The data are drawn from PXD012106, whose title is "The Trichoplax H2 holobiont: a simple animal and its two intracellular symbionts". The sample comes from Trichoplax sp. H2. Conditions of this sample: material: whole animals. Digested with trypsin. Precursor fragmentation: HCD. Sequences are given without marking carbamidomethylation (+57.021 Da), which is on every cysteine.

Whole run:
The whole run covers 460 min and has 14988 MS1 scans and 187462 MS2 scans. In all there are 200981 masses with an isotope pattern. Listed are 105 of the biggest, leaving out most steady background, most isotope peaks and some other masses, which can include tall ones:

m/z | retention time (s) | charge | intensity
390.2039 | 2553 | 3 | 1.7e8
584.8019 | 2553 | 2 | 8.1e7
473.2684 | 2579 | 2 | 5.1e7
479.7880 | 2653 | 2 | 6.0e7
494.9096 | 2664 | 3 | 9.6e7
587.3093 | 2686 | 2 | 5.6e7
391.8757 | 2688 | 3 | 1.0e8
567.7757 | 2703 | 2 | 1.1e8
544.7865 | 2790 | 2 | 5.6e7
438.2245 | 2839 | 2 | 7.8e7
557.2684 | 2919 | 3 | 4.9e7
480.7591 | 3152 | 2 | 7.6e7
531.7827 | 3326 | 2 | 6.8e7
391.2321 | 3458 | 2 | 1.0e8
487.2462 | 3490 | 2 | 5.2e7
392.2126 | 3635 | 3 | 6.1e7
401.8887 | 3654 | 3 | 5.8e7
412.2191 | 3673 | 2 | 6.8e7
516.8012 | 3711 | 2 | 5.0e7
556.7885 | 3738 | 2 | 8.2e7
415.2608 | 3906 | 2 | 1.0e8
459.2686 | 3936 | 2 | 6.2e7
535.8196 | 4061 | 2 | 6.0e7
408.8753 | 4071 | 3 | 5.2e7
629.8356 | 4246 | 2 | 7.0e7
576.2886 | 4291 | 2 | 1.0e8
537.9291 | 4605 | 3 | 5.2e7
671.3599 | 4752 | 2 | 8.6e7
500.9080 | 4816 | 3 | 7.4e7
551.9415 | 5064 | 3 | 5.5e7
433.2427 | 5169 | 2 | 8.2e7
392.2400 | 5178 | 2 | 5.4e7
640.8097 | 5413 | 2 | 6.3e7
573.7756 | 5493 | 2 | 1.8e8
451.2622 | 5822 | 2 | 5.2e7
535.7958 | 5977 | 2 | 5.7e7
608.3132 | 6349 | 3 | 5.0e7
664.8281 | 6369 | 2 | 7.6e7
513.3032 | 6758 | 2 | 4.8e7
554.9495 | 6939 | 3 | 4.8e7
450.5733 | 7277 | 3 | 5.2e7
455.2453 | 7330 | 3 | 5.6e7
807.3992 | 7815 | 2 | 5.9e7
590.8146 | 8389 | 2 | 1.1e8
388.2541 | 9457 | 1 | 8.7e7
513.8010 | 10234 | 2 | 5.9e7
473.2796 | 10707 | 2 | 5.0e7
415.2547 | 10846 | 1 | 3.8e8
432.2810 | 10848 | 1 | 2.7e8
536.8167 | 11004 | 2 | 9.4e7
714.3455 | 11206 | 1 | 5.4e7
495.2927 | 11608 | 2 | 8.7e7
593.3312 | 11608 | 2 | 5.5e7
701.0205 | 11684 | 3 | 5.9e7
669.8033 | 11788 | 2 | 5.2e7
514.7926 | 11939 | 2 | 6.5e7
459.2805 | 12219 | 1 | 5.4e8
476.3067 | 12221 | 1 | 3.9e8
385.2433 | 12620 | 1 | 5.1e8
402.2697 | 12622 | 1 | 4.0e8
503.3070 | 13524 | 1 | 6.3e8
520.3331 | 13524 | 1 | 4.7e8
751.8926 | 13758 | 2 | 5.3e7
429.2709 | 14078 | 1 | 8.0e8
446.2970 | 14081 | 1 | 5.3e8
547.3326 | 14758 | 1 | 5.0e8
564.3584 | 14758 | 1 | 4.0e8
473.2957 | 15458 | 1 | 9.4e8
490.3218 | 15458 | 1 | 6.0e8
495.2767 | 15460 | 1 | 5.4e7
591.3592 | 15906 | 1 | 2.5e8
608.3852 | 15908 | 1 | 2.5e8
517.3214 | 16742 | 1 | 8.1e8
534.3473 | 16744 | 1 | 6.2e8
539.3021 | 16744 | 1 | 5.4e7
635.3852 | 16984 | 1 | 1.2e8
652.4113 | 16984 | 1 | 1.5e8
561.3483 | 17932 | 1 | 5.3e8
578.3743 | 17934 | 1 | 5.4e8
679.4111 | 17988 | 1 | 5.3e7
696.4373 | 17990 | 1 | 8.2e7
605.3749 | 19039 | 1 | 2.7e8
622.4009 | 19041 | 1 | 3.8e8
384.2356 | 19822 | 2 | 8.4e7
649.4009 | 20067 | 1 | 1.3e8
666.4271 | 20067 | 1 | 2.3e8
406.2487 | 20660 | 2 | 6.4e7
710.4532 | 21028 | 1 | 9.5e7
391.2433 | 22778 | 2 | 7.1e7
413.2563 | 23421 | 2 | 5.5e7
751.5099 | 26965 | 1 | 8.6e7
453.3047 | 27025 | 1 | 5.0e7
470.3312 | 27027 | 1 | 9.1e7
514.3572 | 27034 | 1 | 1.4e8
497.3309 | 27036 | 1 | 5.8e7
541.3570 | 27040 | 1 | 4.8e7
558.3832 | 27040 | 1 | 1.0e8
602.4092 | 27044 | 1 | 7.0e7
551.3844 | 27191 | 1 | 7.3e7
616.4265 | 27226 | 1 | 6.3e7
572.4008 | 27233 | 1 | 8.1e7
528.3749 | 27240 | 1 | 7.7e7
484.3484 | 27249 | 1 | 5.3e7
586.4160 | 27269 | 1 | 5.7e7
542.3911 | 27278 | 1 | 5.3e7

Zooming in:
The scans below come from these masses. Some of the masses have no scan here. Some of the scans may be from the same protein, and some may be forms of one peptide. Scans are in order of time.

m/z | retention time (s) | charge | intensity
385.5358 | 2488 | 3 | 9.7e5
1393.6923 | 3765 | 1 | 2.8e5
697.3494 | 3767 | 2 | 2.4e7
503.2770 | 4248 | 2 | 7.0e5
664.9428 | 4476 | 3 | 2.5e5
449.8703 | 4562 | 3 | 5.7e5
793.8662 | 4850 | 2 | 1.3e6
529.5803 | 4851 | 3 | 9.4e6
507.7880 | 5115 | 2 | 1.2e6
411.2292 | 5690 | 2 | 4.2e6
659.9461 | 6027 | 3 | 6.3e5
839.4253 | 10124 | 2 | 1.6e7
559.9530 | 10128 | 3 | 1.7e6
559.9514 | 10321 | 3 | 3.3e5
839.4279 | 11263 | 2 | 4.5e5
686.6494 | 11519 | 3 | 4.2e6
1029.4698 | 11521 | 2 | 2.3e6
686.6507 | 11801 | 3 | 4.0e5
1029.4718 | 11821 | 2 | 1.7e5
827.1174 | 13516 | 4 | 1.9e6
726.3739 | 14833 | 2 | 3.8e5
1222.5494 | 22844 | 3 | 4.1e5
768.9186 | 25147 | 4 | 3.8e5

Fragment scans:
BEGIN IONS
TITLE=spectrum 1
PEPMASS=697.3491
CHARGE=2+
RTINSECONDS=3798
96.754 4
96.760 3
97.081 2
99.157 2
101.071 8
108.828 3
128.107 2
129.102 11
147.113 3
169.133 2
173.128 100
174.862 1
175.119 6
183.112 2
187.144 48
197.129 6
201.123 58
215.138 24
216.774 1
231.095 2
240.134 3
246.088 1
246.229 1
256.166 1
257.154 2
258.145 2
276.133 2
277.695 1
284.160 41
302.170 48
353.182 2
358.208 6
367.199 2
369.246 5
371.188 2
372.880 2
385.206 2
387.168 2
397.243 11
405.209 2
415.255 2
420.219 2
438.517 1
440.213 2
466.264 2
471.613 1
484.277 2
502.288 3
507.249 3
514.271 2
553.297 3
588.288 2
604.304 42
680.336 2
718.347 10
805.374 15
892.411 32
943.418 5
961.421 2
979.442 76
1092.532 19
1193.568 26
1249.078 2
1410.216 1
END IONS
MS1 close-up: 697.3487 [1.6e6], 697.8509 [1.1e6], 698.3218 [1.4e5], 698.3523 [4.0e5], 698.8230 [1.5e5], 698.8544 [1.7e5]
Possible identities:
1. TVTLSSSNPSSGTR | 99%
Protein: Peptidase S1 domain-containing protein (TRIADDRAFT_63128, B3S5K1, Trichoplax adhaerens)
Peak labels: a2 at 173.128; y1 at 175.119; b2-H2O at 183.112; internal-TL-CO at 187.144; internal-TL-H2O at 197.129; b2 at 201.123; internal-TL at 215.138; b3-H2O at 284.160; b3 at 302.170; b4-H2O at 397.243; b4 at 415.255; y4 at 420.219; b5-H2O at 484.277; b5 at 502.288; y5 at 507.249; y12-H2O^2 at 588.288; y6 at 604.304; y7 at 718.347; y8 at 805.374; y9 at 892.411; y10 at 979.442; y11 at 1092.532; y12 at 1193.568

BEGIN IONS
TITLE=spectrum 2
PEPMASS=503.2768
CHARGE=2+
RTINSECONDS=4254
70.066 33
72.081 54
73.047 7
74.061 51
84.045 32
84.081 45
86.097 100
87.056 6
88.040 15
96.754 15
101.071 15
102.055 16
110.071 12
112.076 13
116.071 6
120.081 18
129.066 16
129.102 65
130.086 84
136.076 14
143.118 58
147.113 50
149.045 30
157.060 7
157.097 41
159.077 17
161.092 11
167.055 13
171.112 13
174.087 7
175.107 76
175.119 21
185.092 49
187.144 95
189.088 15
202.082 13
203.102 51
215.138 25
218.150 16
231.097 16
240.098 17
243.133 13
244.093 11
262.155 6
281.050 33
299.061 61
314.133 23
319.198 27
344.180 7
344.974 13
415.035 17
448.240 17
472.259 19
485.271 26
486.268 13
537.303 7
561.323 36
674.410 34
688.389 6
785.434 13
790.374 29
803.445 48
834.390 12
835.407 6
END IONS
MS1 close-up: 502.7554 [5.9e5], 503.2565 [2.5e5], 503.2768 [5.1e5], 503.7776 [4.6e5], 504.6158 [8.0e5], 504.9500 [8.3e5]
Possible identities:
1. TTEIIETAK | 99%
Protein: protein-serine/threonine phosphatase (TRIADDRAFT_3271, B3S1B5, Trichoplax adhaerens)
Peak labels: a1 at 74.061; immonium E-H2O at 84.045; immonium K-NH3 at 84.081; immonium L/I at 86.097; immonium E at 102.055; y1-H2O at 129.102; y1-NH3 at 130.086; y1 at 147.113; a2 at 175.107; b2-H2O at 185.092; b2 at 203.102; y2 at 218.150; b3-H2O at 314.133; y3 at 319.198; internal-TEI at 344.180; y4 at 448.240; y5 at 561.323; y6 at 674.410; y7-H2O at 785.434; y7 at 803.445

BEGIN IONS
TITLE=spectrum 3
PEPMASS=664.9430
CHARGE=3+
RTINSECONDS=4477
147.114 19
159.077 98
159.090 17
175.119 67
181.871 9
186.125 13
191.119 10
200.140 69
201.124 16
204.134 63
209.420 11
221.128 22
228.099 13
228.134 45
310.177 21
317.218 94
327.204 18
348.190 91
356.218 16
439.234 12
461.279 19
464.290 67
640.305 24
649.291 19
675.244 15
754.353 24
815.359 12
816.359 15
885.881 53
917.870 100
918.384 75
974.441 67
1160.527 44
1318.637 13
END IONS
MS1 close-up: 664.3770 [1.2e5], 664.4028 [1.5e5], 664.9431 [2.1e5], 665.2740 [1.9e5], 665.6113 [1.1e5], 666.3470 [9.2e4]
Possible identities:
1. SASSM[+15.9949]SEHWGYNSNTYR | 99%
Protein: Peptidase S1 domain-containing protein (TRIADDRAFT_63128, B3S5K1, Trichoplax adhaerens)
Peak labels: b2 at 159.077; immonium W at 159.090; y1 at 175.119; b3-H2O at 228.099; y3 at 439.234; y5 at 640.305; y10^2 at 649.291; y6 at 754.353; y15-CH4SO^2 at 885.881; y15^2 at 917.870; y8 at 974.441; y9 at 1160.527

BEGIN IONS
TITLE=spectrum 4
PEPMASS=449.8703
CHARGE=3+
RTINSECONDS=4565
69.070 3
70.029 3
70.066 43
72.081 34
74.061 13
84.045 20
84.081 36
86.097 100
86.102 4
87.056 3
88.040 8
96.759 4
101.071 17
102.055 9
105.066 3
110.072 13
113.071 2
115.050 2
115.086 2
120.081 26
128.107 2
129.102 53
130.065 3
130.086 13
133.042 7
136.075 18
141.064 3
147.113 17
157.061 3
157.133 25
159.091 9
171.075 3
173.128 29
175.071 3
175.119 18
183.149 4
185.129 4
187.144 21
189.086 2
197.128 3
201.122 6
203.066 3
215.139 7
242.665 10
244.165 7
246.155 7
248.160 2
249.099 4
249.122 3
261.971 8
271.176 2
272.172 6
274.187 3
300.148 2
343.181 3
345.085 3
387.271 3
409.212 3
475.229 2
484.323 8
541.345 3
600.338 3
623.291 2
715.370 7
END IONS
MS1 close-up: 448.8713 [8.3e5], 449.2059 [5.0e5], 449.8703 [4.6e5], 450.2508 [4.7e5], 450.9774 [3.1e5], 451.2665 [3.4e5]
Possible identities:
1. DSCQGDSGGPLVR | 99%
Protein: Peptidase S1 domain-containing protein (TRIADDRAFT_63128, B3S5K1, Trichoplax adhaerens)
Peak labels: immonium P at 70.066; immonium V at 72.081; immonium Q-NH3 at 84.045; immonium L/I at 86.097; a1 at 88.040; immonium Q at 101.071; immonium C(cam) at 133.042; a2 at 175.071; y1 at 175.119; b2 at 203.066; y4^2 at 242.665; y5^2 at 271.176; y2 at 274.187; b3-H2O at 345.085; y3 at 387.271; y4 at 484.323; y5 at 541.345

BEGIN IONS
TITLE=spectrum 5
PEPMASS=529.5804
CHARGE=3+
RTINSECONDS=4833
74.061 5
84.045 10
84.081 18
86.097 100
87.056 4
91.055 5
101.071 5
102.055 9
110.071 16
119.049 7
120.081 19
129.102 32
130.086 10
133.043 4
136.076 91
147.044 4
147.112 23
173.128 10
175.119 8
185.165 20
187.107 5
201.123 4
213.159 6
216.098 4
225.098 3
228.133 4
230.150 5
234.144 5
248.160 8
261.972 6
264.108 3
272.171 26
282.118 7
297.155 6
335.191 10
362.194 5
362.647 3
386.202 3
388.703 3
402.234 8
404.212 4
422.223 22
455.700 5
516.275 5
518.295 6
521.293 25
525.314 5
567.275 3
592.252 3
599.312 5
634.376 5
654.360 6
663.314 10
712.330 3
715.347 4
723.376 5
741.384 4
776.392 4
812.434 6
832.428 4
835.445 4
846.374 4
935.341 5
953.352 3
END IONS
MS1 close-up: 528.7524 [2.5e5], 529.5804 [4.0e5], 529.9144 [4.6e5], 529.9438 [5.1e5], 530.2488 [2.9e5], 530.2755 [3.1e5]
Possible identities:
1. YGSHFCGGSIVSSTK | 99%
Protein: Peptidase S1 domain-containing protein (TRIADDRAFT_63128, B3S5K1, Trichoplax adhaerens)
Peak labels: y1^2 at 74.061; immonium K-NH3 at 84.081; immonium L/I at 86.097; immonium H at 110.071; immonium F at 120.081; y1-H2O at 129.102; y1-NH3 at 130.086; immonium C(cam) at 133.043; immonium Y at 136.076; y1 at 147.112; internal-SI-CO at 173.128; internal-IV-CO at 185.165; internal-VS at 187.107; internal-SI at 201.123; internal-IV at 213.159; internal-SH at 225.098; y2-H2O at 230.150; y2 at 248.160; internal-GSH-H2O at 264.108; internal-GSH at 282.118; y3 at 335.191; y4-H2O at 404.212; y4 at 422.223; y5 at 521.293; b5 at 592.252; y6 at 634.376; y14^2 at 712.330; y9 at 835.445; b9-H2O at 935.341; b9 at 953.352
Probably mixed in: RPISAESAIM[+15.9949]NPASK/3 at m/z 529.95, with y2 at 234.144; y4 at 402.234; y5 at 516.275; b5 at 525.314; b6 at 654.360; y6 at 663.314; b7 at 741.384; y7 at 776.392

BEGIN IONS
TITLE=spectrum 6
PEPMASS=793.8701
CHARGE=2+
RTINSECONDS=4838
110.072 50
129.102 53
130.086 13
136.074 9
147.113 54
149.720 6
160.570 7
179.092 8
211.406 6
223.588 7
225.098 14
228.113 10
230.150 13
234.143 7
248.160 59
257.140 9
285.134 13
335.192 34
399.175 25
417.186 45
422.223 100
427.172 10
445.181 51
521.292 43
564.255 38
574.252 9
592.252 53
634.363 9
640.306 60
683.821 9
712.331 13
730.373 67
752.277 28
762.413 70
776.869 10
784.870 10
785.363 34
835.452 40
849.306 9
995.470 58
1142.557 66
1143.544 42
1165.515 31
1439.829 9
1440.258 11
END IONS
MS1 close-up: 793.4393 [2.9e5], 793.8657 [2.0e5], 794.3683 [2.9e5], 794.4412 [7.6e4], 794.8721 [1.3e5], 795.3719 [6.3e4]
Same neutral mass as scan 5, in a different charge state and at about the same time. Shared peaks include that scan's b5, y1, y2, y3, y4, y5, y9 and y14^2.
Possible identities:
1. YGSHFCGGSIVSSTK | 99%
Protein: Peptidase S1 domain-containing protein (TRIADDRAFT_63128, B3S5K1, Trichoplax adhaerens)
Peak labels: immonium H at 110.072; y1-H2O at 129.102; y1-NH3 at 130.086; immonium Y at 136.074; y1 at 147.113; internal-SH at 225.098; y2-H2O at 230.150; y2 at 248.160; internal-HF-CO at 257.140; internal-HF at 285.134; y3 at 335.192; a4 at 417.186; y4 at 422.223; b4-H2O at 427.172; b4 at 445.181; y5 at 521.292; a5 at 564.255; b5 at 592.252; y12^2 at 640.306; y13^2 at 683.821; y14^2 at 712.331; b6 at 752.277; precursor-H2O^2 at 784.870; precursor-NH3^2 at 785.363; y9 at 835.452; y10 at 995.470; y11 at 1142.557; b11 at 1165.515

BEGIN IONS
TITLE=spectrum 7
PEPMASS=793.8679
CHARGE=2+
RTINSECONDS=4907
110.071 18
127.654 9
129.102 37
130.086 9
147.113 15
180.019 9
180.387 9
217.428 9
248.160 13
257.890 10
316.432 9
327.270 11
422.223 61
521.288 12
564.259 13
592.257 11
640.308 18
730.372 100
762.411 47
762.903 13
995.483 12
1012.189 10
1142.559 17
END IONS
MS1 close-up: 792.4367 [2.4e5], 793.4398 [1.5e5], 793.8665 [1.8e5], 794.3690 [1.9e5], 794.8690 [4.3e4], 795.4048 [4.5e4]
Same neutral mass as scan 5, at another charge. Shared peaks include that scan's b5, y1, y2, y4 and y5.
Possible identities:
1. YGSHFCGGSIVSSTK | 99%
Protein: Peptidase S1 domain-containing protein (TRIADDRAFT_63128, B3S5K1, Trichoplax adhaerens)
Peak labels: immonium H at 110.071; y1-H2O at 129.102; y1-NH3 at 130.086; y1 at 147.113; y2 at 248.160; y4 at 422.223; y5 at 521.288; a5 at 564.259; b5 at 592.257; y12^2 at 640.308; y10 at 995.483; y11 at 1142.559

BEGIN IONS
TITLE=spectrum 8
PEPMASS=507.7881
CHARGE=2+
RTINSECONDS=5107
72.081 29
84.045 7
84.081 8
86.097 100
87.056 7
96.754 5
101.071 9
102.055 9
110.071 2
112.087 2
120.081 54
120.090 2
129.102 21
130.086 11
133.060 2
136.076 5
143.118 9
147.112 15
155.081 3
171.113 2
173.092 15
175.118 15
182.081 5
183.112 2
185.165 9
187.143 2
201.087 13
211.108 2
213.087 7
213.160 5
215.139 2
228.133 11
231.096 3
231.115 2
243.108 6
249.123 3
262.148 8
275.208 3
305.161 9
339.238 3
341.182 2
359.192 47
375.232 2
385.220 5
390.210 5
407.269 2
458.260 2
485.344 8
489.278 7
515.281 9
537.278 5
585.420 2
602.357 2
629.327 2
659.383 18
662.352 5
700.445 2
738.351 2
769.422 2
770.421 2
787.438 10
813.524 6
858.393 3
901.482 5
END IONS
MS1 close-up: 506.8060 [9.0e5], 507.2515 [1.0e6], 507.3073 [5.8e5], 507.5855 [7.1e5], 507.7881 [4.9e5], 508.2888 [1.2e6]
Possible identities:
1. INQGLNLSR | 99%
Protein: protein-serine/threonine phosphatase (TRIADDRAFT_3271, B3S1B5, Trichoplax adhaerens)
Peak labels: immonium Q-NH3 at 84.045; immonium L/I at 86.097; immonium N at 87.056; immonium Q at 101.071; immonium R-NH3 at 112.087; y1 at 175.118; b2-NH3 at 211.108; b2 at 228.133; y2 at 262.148; y3 at 375.232; y7-H2O^2 at 385.220; y4 at 489.278; y5 at 602.357; y6 at 659.383; y7-H2O at 769.422; y7-NH3 at 770.421; y7 at 787.438; y8 at 901.482

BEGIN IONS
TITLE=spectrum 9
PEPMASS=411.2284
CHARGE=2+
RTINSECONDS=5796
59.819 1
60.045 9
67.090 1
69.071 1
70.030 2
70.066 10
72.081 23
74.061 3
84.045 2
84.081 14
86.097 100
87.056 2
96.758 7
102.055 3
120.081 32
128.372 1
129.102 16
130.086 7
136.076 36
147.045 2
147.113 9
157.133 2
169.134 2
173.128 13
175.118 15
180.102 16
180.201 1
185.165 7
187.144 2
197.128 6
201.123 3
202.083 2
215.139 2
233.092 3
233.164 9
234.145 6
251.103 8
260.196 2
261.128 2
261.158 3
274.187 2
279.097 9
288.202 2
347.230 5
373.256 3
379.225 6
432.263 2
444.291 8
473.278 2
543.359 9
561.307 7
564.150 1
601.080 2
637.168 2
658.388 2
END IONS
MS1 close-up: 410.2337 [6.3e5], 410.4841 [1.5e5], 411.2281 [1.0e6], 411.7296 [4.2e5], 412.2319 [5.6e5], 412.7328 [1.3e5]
Possible identities:
1. YDVAVVR | 99%
Protein: Peptidase S1 domain-containing protein (TRIADDRAFT_63128, B3S5K1, Trichoplax adhaerens)
Peak labels: immonium V at 72.081; immonium Y at 136.076; y1 at 175.118; a2 at 251.103; y2 at 274.187; b2 at 279.097; y3 at 373.256; y4 at 444.291; y5 at 543.359; y6 at 658.388

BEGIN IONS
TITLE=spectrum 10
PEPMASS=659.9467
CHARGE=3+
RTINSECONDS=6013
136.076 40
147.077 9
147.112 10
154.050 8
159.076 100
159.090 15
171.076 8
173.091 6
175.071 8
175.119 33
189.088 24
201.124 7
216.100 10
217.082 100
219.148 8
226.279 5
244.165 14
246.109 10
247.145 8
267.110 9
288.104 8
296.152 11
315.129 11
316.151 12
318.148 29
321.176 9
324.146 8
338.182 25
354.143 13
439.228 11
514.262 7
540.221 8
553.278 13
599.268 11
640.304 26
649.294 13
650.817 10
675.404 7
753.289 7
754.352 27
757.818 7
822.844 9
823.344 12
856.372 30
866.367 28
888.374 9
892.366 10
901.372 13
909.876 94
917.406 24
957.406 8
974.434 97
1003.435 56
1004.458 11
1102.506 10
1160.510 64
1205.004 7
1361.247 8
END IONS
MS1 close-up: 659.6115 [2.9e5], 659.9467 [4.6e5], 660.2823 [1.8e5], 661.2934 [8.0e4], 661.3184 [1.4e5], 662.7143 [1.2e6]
Possible identities:
1. SASSMSEHWGYNSNTYR selected as M+1 | 99%
Protein: Peptidase S1 domain-containing protein (TRIADDRAFT_63128, B3S5K1, Trichoplax adhaerens)
Peak labels: immonium Y at 136.076; internal-SS-CO at 147.077; b2 at 159.076; immonium W at 159.090; internal-SS at 175.071; y1 at 175.119; internal-SE-CO at 189.088; internal-NT at 216.100; internal-SE at 217.082; b3 at 246.109; internal-EH at 267.110; internal-HW-CO at 296.152; b4-H2O at 315.129; internal-HW at 324.146; y2 at 338.182; internal-SEH at 354.143; y3 at 439.228; internal-SEHW at 540.221; y4 at 553.278; y5 at 640.304; y10^2 at 649.294; y6 at 754.352; y13^2 at 822.844; y13^2 iso1 at 823.344; y14^2 at 866.367; y15-NH3^2 at 901.372; y15^2 at 909.876; y7 at 917.406; y8-NH3 at 957.406; y8 at 974.434; y9 at 1160.510

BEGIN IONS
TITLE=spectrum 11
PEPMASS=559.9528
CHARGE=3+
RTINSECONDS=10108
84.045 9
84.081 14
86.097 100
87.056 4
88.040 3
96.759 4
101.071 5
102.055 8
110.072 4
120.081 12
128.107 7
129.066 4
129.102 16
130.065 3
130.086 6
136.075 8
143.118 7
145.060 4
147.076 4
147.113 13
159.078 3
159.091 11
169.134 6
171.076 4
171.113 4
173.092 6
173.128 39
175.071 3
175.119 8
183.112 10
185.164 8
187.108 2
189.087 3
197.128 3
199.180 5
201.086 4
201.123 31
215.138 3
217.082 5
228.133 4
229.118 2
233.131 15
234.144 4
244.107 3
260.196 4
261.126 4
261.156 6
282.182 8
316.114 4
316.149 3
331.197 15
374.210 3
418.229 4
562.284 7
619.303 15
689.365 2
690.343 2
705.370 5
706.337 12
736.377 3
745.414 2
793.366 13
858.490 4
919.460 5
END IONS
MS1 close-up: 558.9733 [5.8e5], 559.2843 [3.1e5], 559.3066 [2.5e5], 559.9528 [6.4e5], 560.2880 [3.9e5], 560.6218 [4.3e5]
Possible identities:
1. VTVAGWGTLSSGGSSPSK | 99%
Protein: Peptidase S1 domain-containing protein (TRIADDRAFT_63128, B3S5K1, Trichoplax adhaerens)
Peak labels: immonium K-NH3 at 84.081; immonium L/I at 86.097; internal-AG-CO at 101.071; internal-AG at 129.066; y1-H2O at 129.102; y1-NH3 at 130.086; internal-VA-CO at 143.118; internal-SG at 145.060; internal-SS-CO at 147.076; y1 at 147.113; internal-GT at 159.078; immonium W at 159.091; internal-VA at 171.113; a2 at 173.128; internal-SS at 175.071; b2-H2O at 183.112; internal-TL-H2O at 197.128; b2 at 201.123; internal-TL at 215.138; internal-VAG at 228.133; y2 at 234.144; internal-GW at 244.107; b3-H2O at 282.182; y3 at 331.197; y4 at 418.229; y6 at 562.284; y7 at 619.303; y8 at 706.337; y9 at 793.366

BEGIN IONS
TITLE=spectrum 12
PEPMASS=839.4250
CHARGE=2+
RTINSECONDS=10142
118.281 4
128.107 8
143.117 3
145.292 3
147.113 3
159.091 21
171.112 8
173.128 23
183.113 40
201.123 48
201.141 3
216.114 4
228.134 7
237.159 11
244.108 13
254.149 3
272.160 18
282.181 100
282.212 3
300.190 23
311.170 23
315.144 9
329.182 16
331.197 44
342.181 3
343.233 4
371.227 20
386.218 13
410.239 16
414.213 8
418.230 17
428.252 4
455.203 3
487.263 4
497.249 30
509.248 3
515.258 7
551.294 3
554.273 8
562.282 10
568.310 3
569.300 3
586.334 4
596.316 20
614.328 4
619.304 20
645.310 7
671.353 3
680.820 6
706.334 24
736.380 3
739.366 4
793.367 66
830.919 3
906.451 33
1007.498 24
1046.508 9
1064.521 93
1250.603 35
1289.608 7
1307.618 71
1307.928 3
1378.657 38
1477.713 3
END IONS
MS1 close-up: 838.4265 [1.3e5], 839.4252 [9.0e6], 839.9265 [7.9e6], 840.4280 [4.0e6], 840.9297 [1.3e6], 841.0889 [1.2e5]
The same neutral mass as scan 11, in a different charge state. Shared peaks include scan 11's b2, y1, y3, y4, y6, y7, y8 and y9.
Possible identities:
1. VTVAGWGTLSSGGSSPSK | 99%
Protein: Peptidase S1 domain-containing protein (TRIADDRAFT_63128, B3S5K1, Trichoplax adhaerens)
Peak labels: internal-VA-CO at 143.117; y1 at 147.113; immonium W at 159.091; internal-VA at 171.112; a2 at 173.128; b2-H2O at 183.113; b2 at 201.123; internal-GW-CO at 216.114; internal-VAG at 228.134; internal-GW at 244.108; internal-TVA-H2O at 254.149; internal-TVA at 272.160; b3-H2O at 282.181; b3 at 300.190; internal-AGW at 315.144; internal-TVAG at 329.182; y3 at 331.197; a4 at 343.233; b4 at 371.227; b5-H2O at 410.239; internal-VAGW at 414.213; y4 at 418.230; b5 at 428.252; y6 at 562.282; a6 at 586.334; b6-H2O at 596.316; b6 at 614.328; y7 at 619.304; y14-H2O^2 at 645.310; b7 at 671.353; y8 at 706.334; y16^2 at 739.366; y9 at 793.367; y10 at 906.451; y11 at 1007.498; y12-H2O at 1046.508; y12 at 1064.521; y13 at 1250.603; y14-H2O at 1289.608; y14 at 1307.618; y15 at 1378.657; y16 at 1477.713

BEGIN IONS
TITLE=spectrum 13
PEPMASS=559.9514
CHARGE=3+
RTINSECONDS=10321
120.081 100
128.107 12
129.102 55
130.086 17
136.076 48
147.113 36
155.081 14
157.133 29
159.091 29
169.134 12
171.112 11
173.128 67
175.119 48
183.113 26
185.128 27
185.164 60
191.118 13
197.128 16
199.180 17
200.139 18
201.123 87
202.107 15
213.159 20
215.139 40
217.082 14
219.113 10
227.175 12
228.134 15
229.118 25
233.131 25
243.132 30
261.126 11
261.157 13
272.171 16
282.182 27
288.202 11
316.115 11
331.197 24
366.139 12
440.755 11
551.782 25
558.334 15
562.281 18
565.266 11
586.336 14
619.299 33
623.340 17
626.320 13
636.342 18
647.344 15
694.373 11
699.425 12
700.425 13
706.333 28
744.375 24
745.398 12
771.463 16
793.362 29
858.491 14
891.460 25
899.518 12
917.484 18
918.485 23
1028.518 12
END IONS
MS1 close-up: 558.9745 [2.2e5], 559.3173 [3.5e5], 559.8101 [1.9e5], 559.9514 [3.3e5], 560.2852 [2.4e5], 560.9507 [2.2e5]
The same neutral mass as scan 12, at another charge, but 3 min later. Recurring here: that scan's b2, y1, y3, y6, y7, y8 and y9.
Possible identities:
1. VTVAGWGTLSSGGSSPSK | 90%
Protein: Peptidase S1 domain-containing protein (TRIADDRAFT_63128, B3S5K1, Trichoplax adhaerens)
Peak labels: y1-H2O at 129.102; y1-NH3 at 130.086; y1 at 147.113; immonium W at 159.091; a2 at 173.128; b2-H2O at 183.113; b2 at 201.123; internal-VAG at 228.134; b3-H2O at 282.182; y3 at 331.197; y6 at 562.281; y7 at 619.299; y8 at 706.333; y9 at 793.362

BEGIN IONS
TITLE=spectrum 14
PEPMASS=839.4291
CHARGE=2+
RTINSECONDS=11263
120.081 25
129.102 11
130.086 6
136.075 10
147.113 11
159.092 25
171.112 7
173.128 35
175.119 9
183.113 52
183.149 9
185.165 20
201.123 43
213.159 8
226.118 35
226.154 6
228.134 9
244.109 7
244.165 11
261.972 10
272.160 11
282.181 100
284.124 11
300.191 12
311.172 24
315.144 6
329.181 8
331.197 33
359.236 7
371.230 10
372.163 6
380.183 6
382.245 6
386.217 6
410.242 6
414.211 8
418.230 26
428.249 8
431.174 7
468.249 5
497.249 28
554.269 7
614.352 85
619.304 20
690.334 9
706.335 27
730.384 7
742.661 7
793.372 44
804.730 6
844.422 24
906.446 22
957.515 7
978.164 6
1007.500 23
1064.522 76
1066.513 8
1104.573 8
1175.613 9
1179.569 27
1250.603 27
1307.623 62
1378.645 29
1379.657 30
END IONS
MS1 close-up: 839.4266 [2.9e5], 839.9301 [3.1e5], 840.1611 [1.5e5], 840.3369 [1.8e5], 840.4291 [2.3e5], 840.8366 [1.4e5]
Same neutral mass as scan 11, at another charge, but 19 min later. Shared peaks include scan 11's b2, y1, y3, y4, y7, y8 and y9.
Possible identities:
1. VTVAGWGTLSSGGSSPSK | 98%
Protein: Peptidase S1 domain-containing protein (TRIADDRAFT_63128, B3S5K1, Trichoplax adhaerens)
Peak labels: y1-H2O at 129.102; y1-NH3 at 130.086; y1 at 147.113; immonium W at 159.092; internal-VA at 171.112; a2 at 173.128; b2-H2O at 183.113; b2 at 201.123; internal-VAG at 228.134; internal-GW at 244.109; internal-TVA at 272.160; b3-H2O at 282.181; b3 at 300.191; internal-AGW at 315.144; internal-TVAG at 329.181; y3 at 331.197; b4 at 371.230; internal-AGWG at 372.163; b5-H2O at 410.242; internal-VAGW at 414.211; y4 at 418.230; b5 at 428.249; y7 at 619.304; y8 at 706.335; y9 at 793.372; y10 at 906.446; y11 at 1007.500; y12 at 1064.522; y13 at 1250.603; y14 at 1307.623; y15 at 1378.645; y15 iso1 at 1379.657

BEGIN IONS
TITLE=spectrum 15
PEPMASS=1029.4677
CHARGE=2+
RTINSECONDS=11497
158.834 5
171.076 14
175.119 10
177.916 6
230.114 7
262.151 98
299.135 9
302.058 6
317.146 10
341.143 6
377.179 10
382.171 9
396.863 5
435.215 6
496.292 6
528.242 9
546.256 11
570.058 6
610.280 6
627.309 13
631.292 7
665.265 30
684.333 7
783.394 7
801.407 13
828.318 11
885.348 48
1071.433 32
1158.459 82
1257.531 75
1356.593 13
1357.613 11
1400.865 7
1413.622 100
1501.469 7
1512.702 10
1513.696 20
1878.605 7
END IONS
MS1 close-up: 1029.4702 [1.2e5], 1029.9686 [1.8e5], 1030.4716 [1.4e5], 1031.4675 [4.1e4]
Possible identities:
1. AGTSTQVGVVSWGYGCADSR | 99%
Protein: Peptidase S1 domain-containing protein (TRIADDRAFT_63128, B3S5K1, Trichoplax adhaerens)
Peak labels: y1 at 175.119; b3 at 230.114; y2 at 262.151; b4-H2O at 299.135; b4 at 317.146; y3 at 377.179; b6-H2O at 528.242; b6 at 546.256; b7-H2O at 627.309; y6 at 665.265; b8-H2O at 684.333; b9-H2O at 783.394; b9 at 801.407; y7 at 828.318; y8 at 885.348; y9 at 1071.433; y10 at 1158.459; y11 at 1257.531; y12 at 1356.593; y13 at 1413.622; y14 at 1512.702

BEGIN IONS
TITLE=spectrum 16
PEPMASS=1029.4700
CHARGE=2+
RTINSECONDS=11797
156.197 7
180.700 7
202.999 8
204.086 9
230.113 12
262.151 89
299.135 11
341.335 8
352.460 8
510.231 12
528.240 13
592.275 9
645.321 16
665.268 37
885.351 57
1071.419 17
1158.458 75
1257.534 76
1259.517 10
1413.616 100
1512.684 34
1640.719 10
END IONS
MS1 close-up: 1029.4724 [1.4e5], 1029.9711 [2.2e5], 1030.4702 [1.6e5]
Same precursor as scan 15, but 5 min later. Shared peaks include scan 15's y2, y6, y8, y9, y10, y11, y13 and y14.
Possible identities:
1. AGTSTQVGVVSWGYGCADSR | 99%
Protein: Peptidase S1 domain-containing protein (TRIADDRAFT_63128, B3S5K1, Trichoplax adhaerens)
Peak labels: b3 at 230.113; y2 at 262.151; b4-H2O at 299.135; b6-H2O at 528.240; b7 at 645.321; y6 at 665.268; y8 at 885.351; y9 at 1071.419; y10 at 1158.458; y11 at 1257.534; y13 at 1413.616; y14 at 1512.684; y15 at 1640.719

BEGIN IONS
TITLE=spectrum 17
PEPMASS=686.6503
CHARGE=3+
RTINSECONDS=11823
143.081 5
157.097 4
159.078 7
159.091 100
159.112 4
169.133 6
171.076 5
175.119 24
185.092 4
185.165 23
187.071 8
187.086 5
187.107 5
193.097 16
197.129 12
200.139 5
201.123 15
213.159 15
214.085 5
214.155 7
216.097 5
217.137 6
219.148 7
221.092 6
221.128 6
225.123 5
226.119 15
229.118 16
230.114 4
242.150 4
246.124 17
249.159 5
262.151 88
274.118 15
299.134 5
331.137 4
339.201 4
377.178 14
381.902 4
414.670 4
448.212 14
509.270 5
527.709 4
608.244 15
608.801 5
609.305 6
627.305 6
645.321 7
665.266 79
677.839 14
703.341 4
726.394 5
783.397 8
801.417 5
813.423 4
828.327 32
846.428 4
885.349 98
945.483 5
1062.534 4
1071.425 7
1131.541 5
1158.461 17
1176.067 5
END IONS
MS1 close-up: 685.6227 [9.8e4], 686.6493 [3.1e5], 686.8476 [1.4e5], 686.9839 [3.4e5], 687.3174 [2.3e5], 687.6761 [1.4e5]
The same neutral mass as scan 16, in a different charge state and at about the same time. Shared peaks include that scan's b3, b7, y2, y6, y8, y9 and y10.
Possible identities:
1. AGTSTQVGVVSWGYGCADSR | 99%
Protein: Peptidase S1 domain-containing protein (TRIADDRAFT_63128, B3S5K1, Trichoplax adhaerens)
Peak labels: internal-VG at 157.097; immonium W at 159.091; internal-VS-CO at 159.112; y1 at 175.119; internal-AD at 187.071; internal-VS at 187.107; internal-GY-CO at 193.097; y4-NH3^2 at 216.097; internal-GY at 221.092; b3 at 230.114; internal-SW-CO at 246.124; y2 at 262.151; internal-SW at 274.118; b4-H2O at 299.134; internal-SWG at 331.137; y3 at 377.178; y7^2 at 414.670; y4 at 448.212; y9-NH3^2 at 527.709; y5 at 608.244; b7-H2O at 627.305; b7 at 645.321; y6 at 665.266; b9-H2O at 783.397; b9 at 801.417; y7 at 828.327; y8 at 885.349; y9 at 1071.425; y10 at 1158.461

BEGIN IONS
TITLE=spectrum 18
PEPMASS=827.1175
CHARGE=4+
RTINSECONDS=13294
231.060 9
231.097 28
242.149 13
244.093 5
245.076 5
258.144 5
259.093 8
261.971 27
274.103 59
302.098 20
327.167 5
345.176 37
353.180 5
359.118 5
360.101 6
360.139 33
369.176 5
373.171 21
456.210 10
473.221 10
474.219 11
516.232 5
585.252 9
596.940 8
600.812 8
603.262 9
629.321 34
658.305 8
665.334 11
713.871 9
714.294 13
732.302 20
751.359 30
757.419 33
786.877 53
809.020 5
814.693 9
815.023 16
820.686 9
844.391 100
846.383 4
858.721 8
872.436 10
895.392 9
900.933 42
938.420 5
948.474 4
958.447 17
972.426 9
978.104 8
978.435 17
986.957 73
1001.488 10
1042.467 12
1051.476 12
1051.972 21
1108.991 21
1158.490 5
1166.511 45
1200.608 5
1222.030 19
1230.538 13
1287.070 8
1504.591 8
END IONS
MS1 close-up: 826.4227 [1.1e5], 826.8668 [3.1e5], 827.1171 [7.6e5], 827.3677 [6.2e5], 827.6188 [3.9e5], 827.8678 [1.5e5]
Possible identities: no confident match

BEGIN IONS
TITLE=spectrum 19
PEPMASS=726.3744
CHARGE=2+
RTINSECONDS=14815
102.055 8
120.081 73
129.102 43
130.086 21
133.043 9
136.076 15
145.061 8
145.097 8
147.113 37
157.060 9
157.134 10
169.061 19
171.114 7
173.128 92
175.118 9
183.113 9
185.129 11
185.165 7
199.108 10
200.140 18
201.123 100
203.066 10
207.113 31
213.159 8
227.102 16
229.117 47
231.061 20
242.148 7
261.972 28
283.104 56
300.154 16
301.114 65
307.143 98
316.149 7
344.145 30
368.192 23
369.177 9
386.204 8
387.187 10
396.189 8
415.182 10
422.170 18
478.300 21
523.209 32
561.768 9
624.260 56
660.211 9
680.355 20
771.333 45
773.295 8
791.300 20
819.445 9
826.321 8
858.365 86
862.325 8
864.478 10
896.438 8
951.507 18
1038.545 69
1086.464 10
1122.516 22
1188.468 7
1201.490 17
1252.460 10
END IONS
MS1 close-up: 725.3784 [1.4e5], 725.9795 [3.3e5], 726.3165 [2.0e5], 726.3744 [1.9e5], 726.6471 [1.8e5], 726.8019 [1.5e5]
Possible identities:
1. EGNISSALSDAFLK | 99%
Protein: protein-serine/threonine phosphatase (TRIADDRAFT_3271, B3S1B5, Trichoplax adhaerens)
Peak labels: a1 at 102.055; immonium F at 120.081; y1-H2O at 129.102; y1-NH3 at 130.086; y1 at 147.113; b2-H2O at 169.061; b3-H2O at 283.104; b3 at 301.114; internal-LSD at 316.149; internal-ALSD at 387.187; b4-H2O at 396.189; y4 at 478.300; y6 at 680.355; y8 at 864.478; y9 at 951.507; y10 at 1038.545
Probably mixed in: GSSDESDIAIDDISFTTDCK/3 at m/z 725.98, with b2 at 145.061; y2 at 307.143; y3 at 422.170; y5 at 624.260; y6 at 771.333; b8 at 791.300; y7 at 858.365

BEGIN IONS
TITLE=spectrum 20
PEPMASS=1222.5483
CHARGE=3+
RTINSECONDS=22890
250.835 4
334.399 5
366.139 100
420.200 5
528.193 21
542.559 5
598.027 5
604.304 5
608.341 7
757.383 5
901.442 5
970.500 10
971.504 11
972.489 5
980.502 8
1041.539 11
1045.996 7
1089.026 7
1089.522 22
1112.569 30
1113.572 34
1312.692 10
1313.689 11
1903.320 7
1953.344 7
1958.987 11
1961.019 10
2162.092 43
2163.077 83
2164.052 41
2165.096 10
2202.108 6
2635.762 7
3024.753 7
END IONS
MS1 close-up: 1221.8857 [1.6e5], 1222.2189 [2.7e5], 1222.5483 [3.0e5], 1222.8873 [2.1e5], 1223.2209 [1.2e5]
Possible identities: unassigned

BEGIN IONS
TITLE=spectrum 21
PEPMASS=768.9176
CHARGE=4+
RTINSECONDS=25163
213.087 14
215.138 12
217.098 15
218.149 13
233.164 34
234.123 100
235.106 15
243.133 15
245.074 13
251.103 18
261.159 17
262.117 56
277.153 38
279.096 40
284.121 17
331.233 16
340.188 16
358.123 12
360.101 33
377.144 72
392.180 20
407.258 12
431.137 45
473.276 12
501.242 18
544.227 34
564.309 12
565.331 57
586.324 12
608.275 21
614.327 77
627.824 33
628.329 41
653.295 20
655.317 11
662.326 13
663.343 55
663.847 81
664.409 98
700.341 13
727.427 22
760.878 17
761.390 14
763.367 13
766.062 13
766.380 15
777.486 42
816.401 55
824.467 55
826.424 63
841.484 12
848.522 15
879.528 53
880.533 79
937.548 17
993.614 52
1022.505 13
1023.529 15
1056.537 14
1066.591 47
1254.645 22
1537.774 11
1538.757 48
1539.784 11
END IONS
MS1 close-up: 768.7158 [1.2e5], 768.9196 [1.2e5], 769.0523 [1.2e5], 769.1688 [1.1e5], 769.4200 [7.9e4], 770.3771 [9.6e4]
Possible identities: unknown

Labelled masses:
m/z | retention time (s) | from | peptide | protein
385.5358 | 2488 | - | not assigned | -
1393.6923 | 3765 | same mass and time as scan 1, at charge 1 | TVTLSSSNPSSGTR | Peptidase S1 domain-containing protein (B3S5K1)
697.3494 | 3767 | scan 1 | TVTLSSSNPSSGTR | Peptidase S1 domain-containing protein (B3S5K1)
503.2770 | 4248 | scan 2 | TTEIIETAK | protein-serine/threonine phosphatase (B3S1B5)
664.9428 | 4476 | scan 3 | SASSM[+15.9949]SEHWGYNSNTYR | Peptidase S1 domain-containing protein (B3S5K1)
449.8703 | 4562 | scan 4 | DSCQGDSGGPLVR | Peptidase S1 domain-containing protein (B3S5K1)
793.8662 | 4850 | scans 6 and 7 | YGSHFCGGSIVSSTK | Peptidase S1 domain-containing protein (B3S5K1)
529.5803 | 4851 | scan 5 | YGSHFCGGSIVSSTK | Peptidase S1 domain-containing protein (B3S5K1)
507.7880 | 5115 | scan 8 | INQGLNLSR | protein-serine/threonine phosphatase (B3S1B5)
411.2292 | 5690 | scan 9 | YDVAVVR | Peptidase S1 domain-containing protein (B3S5K1)
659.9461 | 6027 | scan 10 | SASSMSEHWGYNSNTYR selected as M+1 | Peptidase S1 domain-containing protein (B3S5K1)
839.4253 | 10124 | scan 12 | VTVAGWGTLSSGGSSPSK | Peptidase S1 domain-containing protein (B3S5K1)
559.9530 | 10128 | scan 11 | VTVAGWGTLSSGGSSPSK | Peptidase S1 domain-containing protein (B3S5K1)
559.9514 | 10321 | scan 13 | VTVAGWGTLSSGGSSPSK | Peptidase S1 domain-containing protein (B3S5K1)
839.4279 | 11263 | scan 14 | VTVAGWGTLSSGGSSPSK | Peptidase S1 domain-containing protein (B3S5K1)
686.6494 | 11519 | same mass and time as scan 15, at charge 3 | AGTSTQVGVVSWGYGCADSR | Peptidase S1 domain-containing protein (B3S5K1)
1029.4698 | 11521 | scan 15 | AGTSTQVGVVSWGYGCADSR | Peptidase S1 domain-containing protein (B3S5K1)
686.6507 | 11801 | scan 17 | AGTSTQVGVVSWGYGCADSR | Peptidase S1 domain-containing protein (B3S5K1)
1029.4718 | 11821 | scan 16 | AGTSTQVGVVSWGYGCADSR | Peptidase S1 domain-containing protein (B3S5K1)
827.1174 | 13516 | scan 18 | not assigned | -
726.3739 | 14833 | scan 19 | EGNISSALSDAFLK | protein-serine/threonine phosphatase (B3S1B5)
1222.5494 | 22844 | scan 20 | not assigned | -
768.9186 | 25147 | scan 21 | not assigned | -

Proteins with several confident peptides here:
- Scans 1, 3, 4, 5, 6, 7, 9, 10, 11, 12, 13, 14, 15, 16 and 17: 7 peptides of Peptidase S1 domain-containing protein (TRIADDRAFT_63128, B3S5K1, Trichoplax adhaerens). These scans cover residues 59-73, 109-132, 145-176 and 212-244 of its 262 residues.
- Scans 2, 8 and 19: 3 peptides of protein-serine/threonine phosphatase (TRIADDRAFT_3271, B3S1B5, Trichoplax adhaerens). These scans cover residues 13-21, 84-97 and 207-215 of its 314 residues.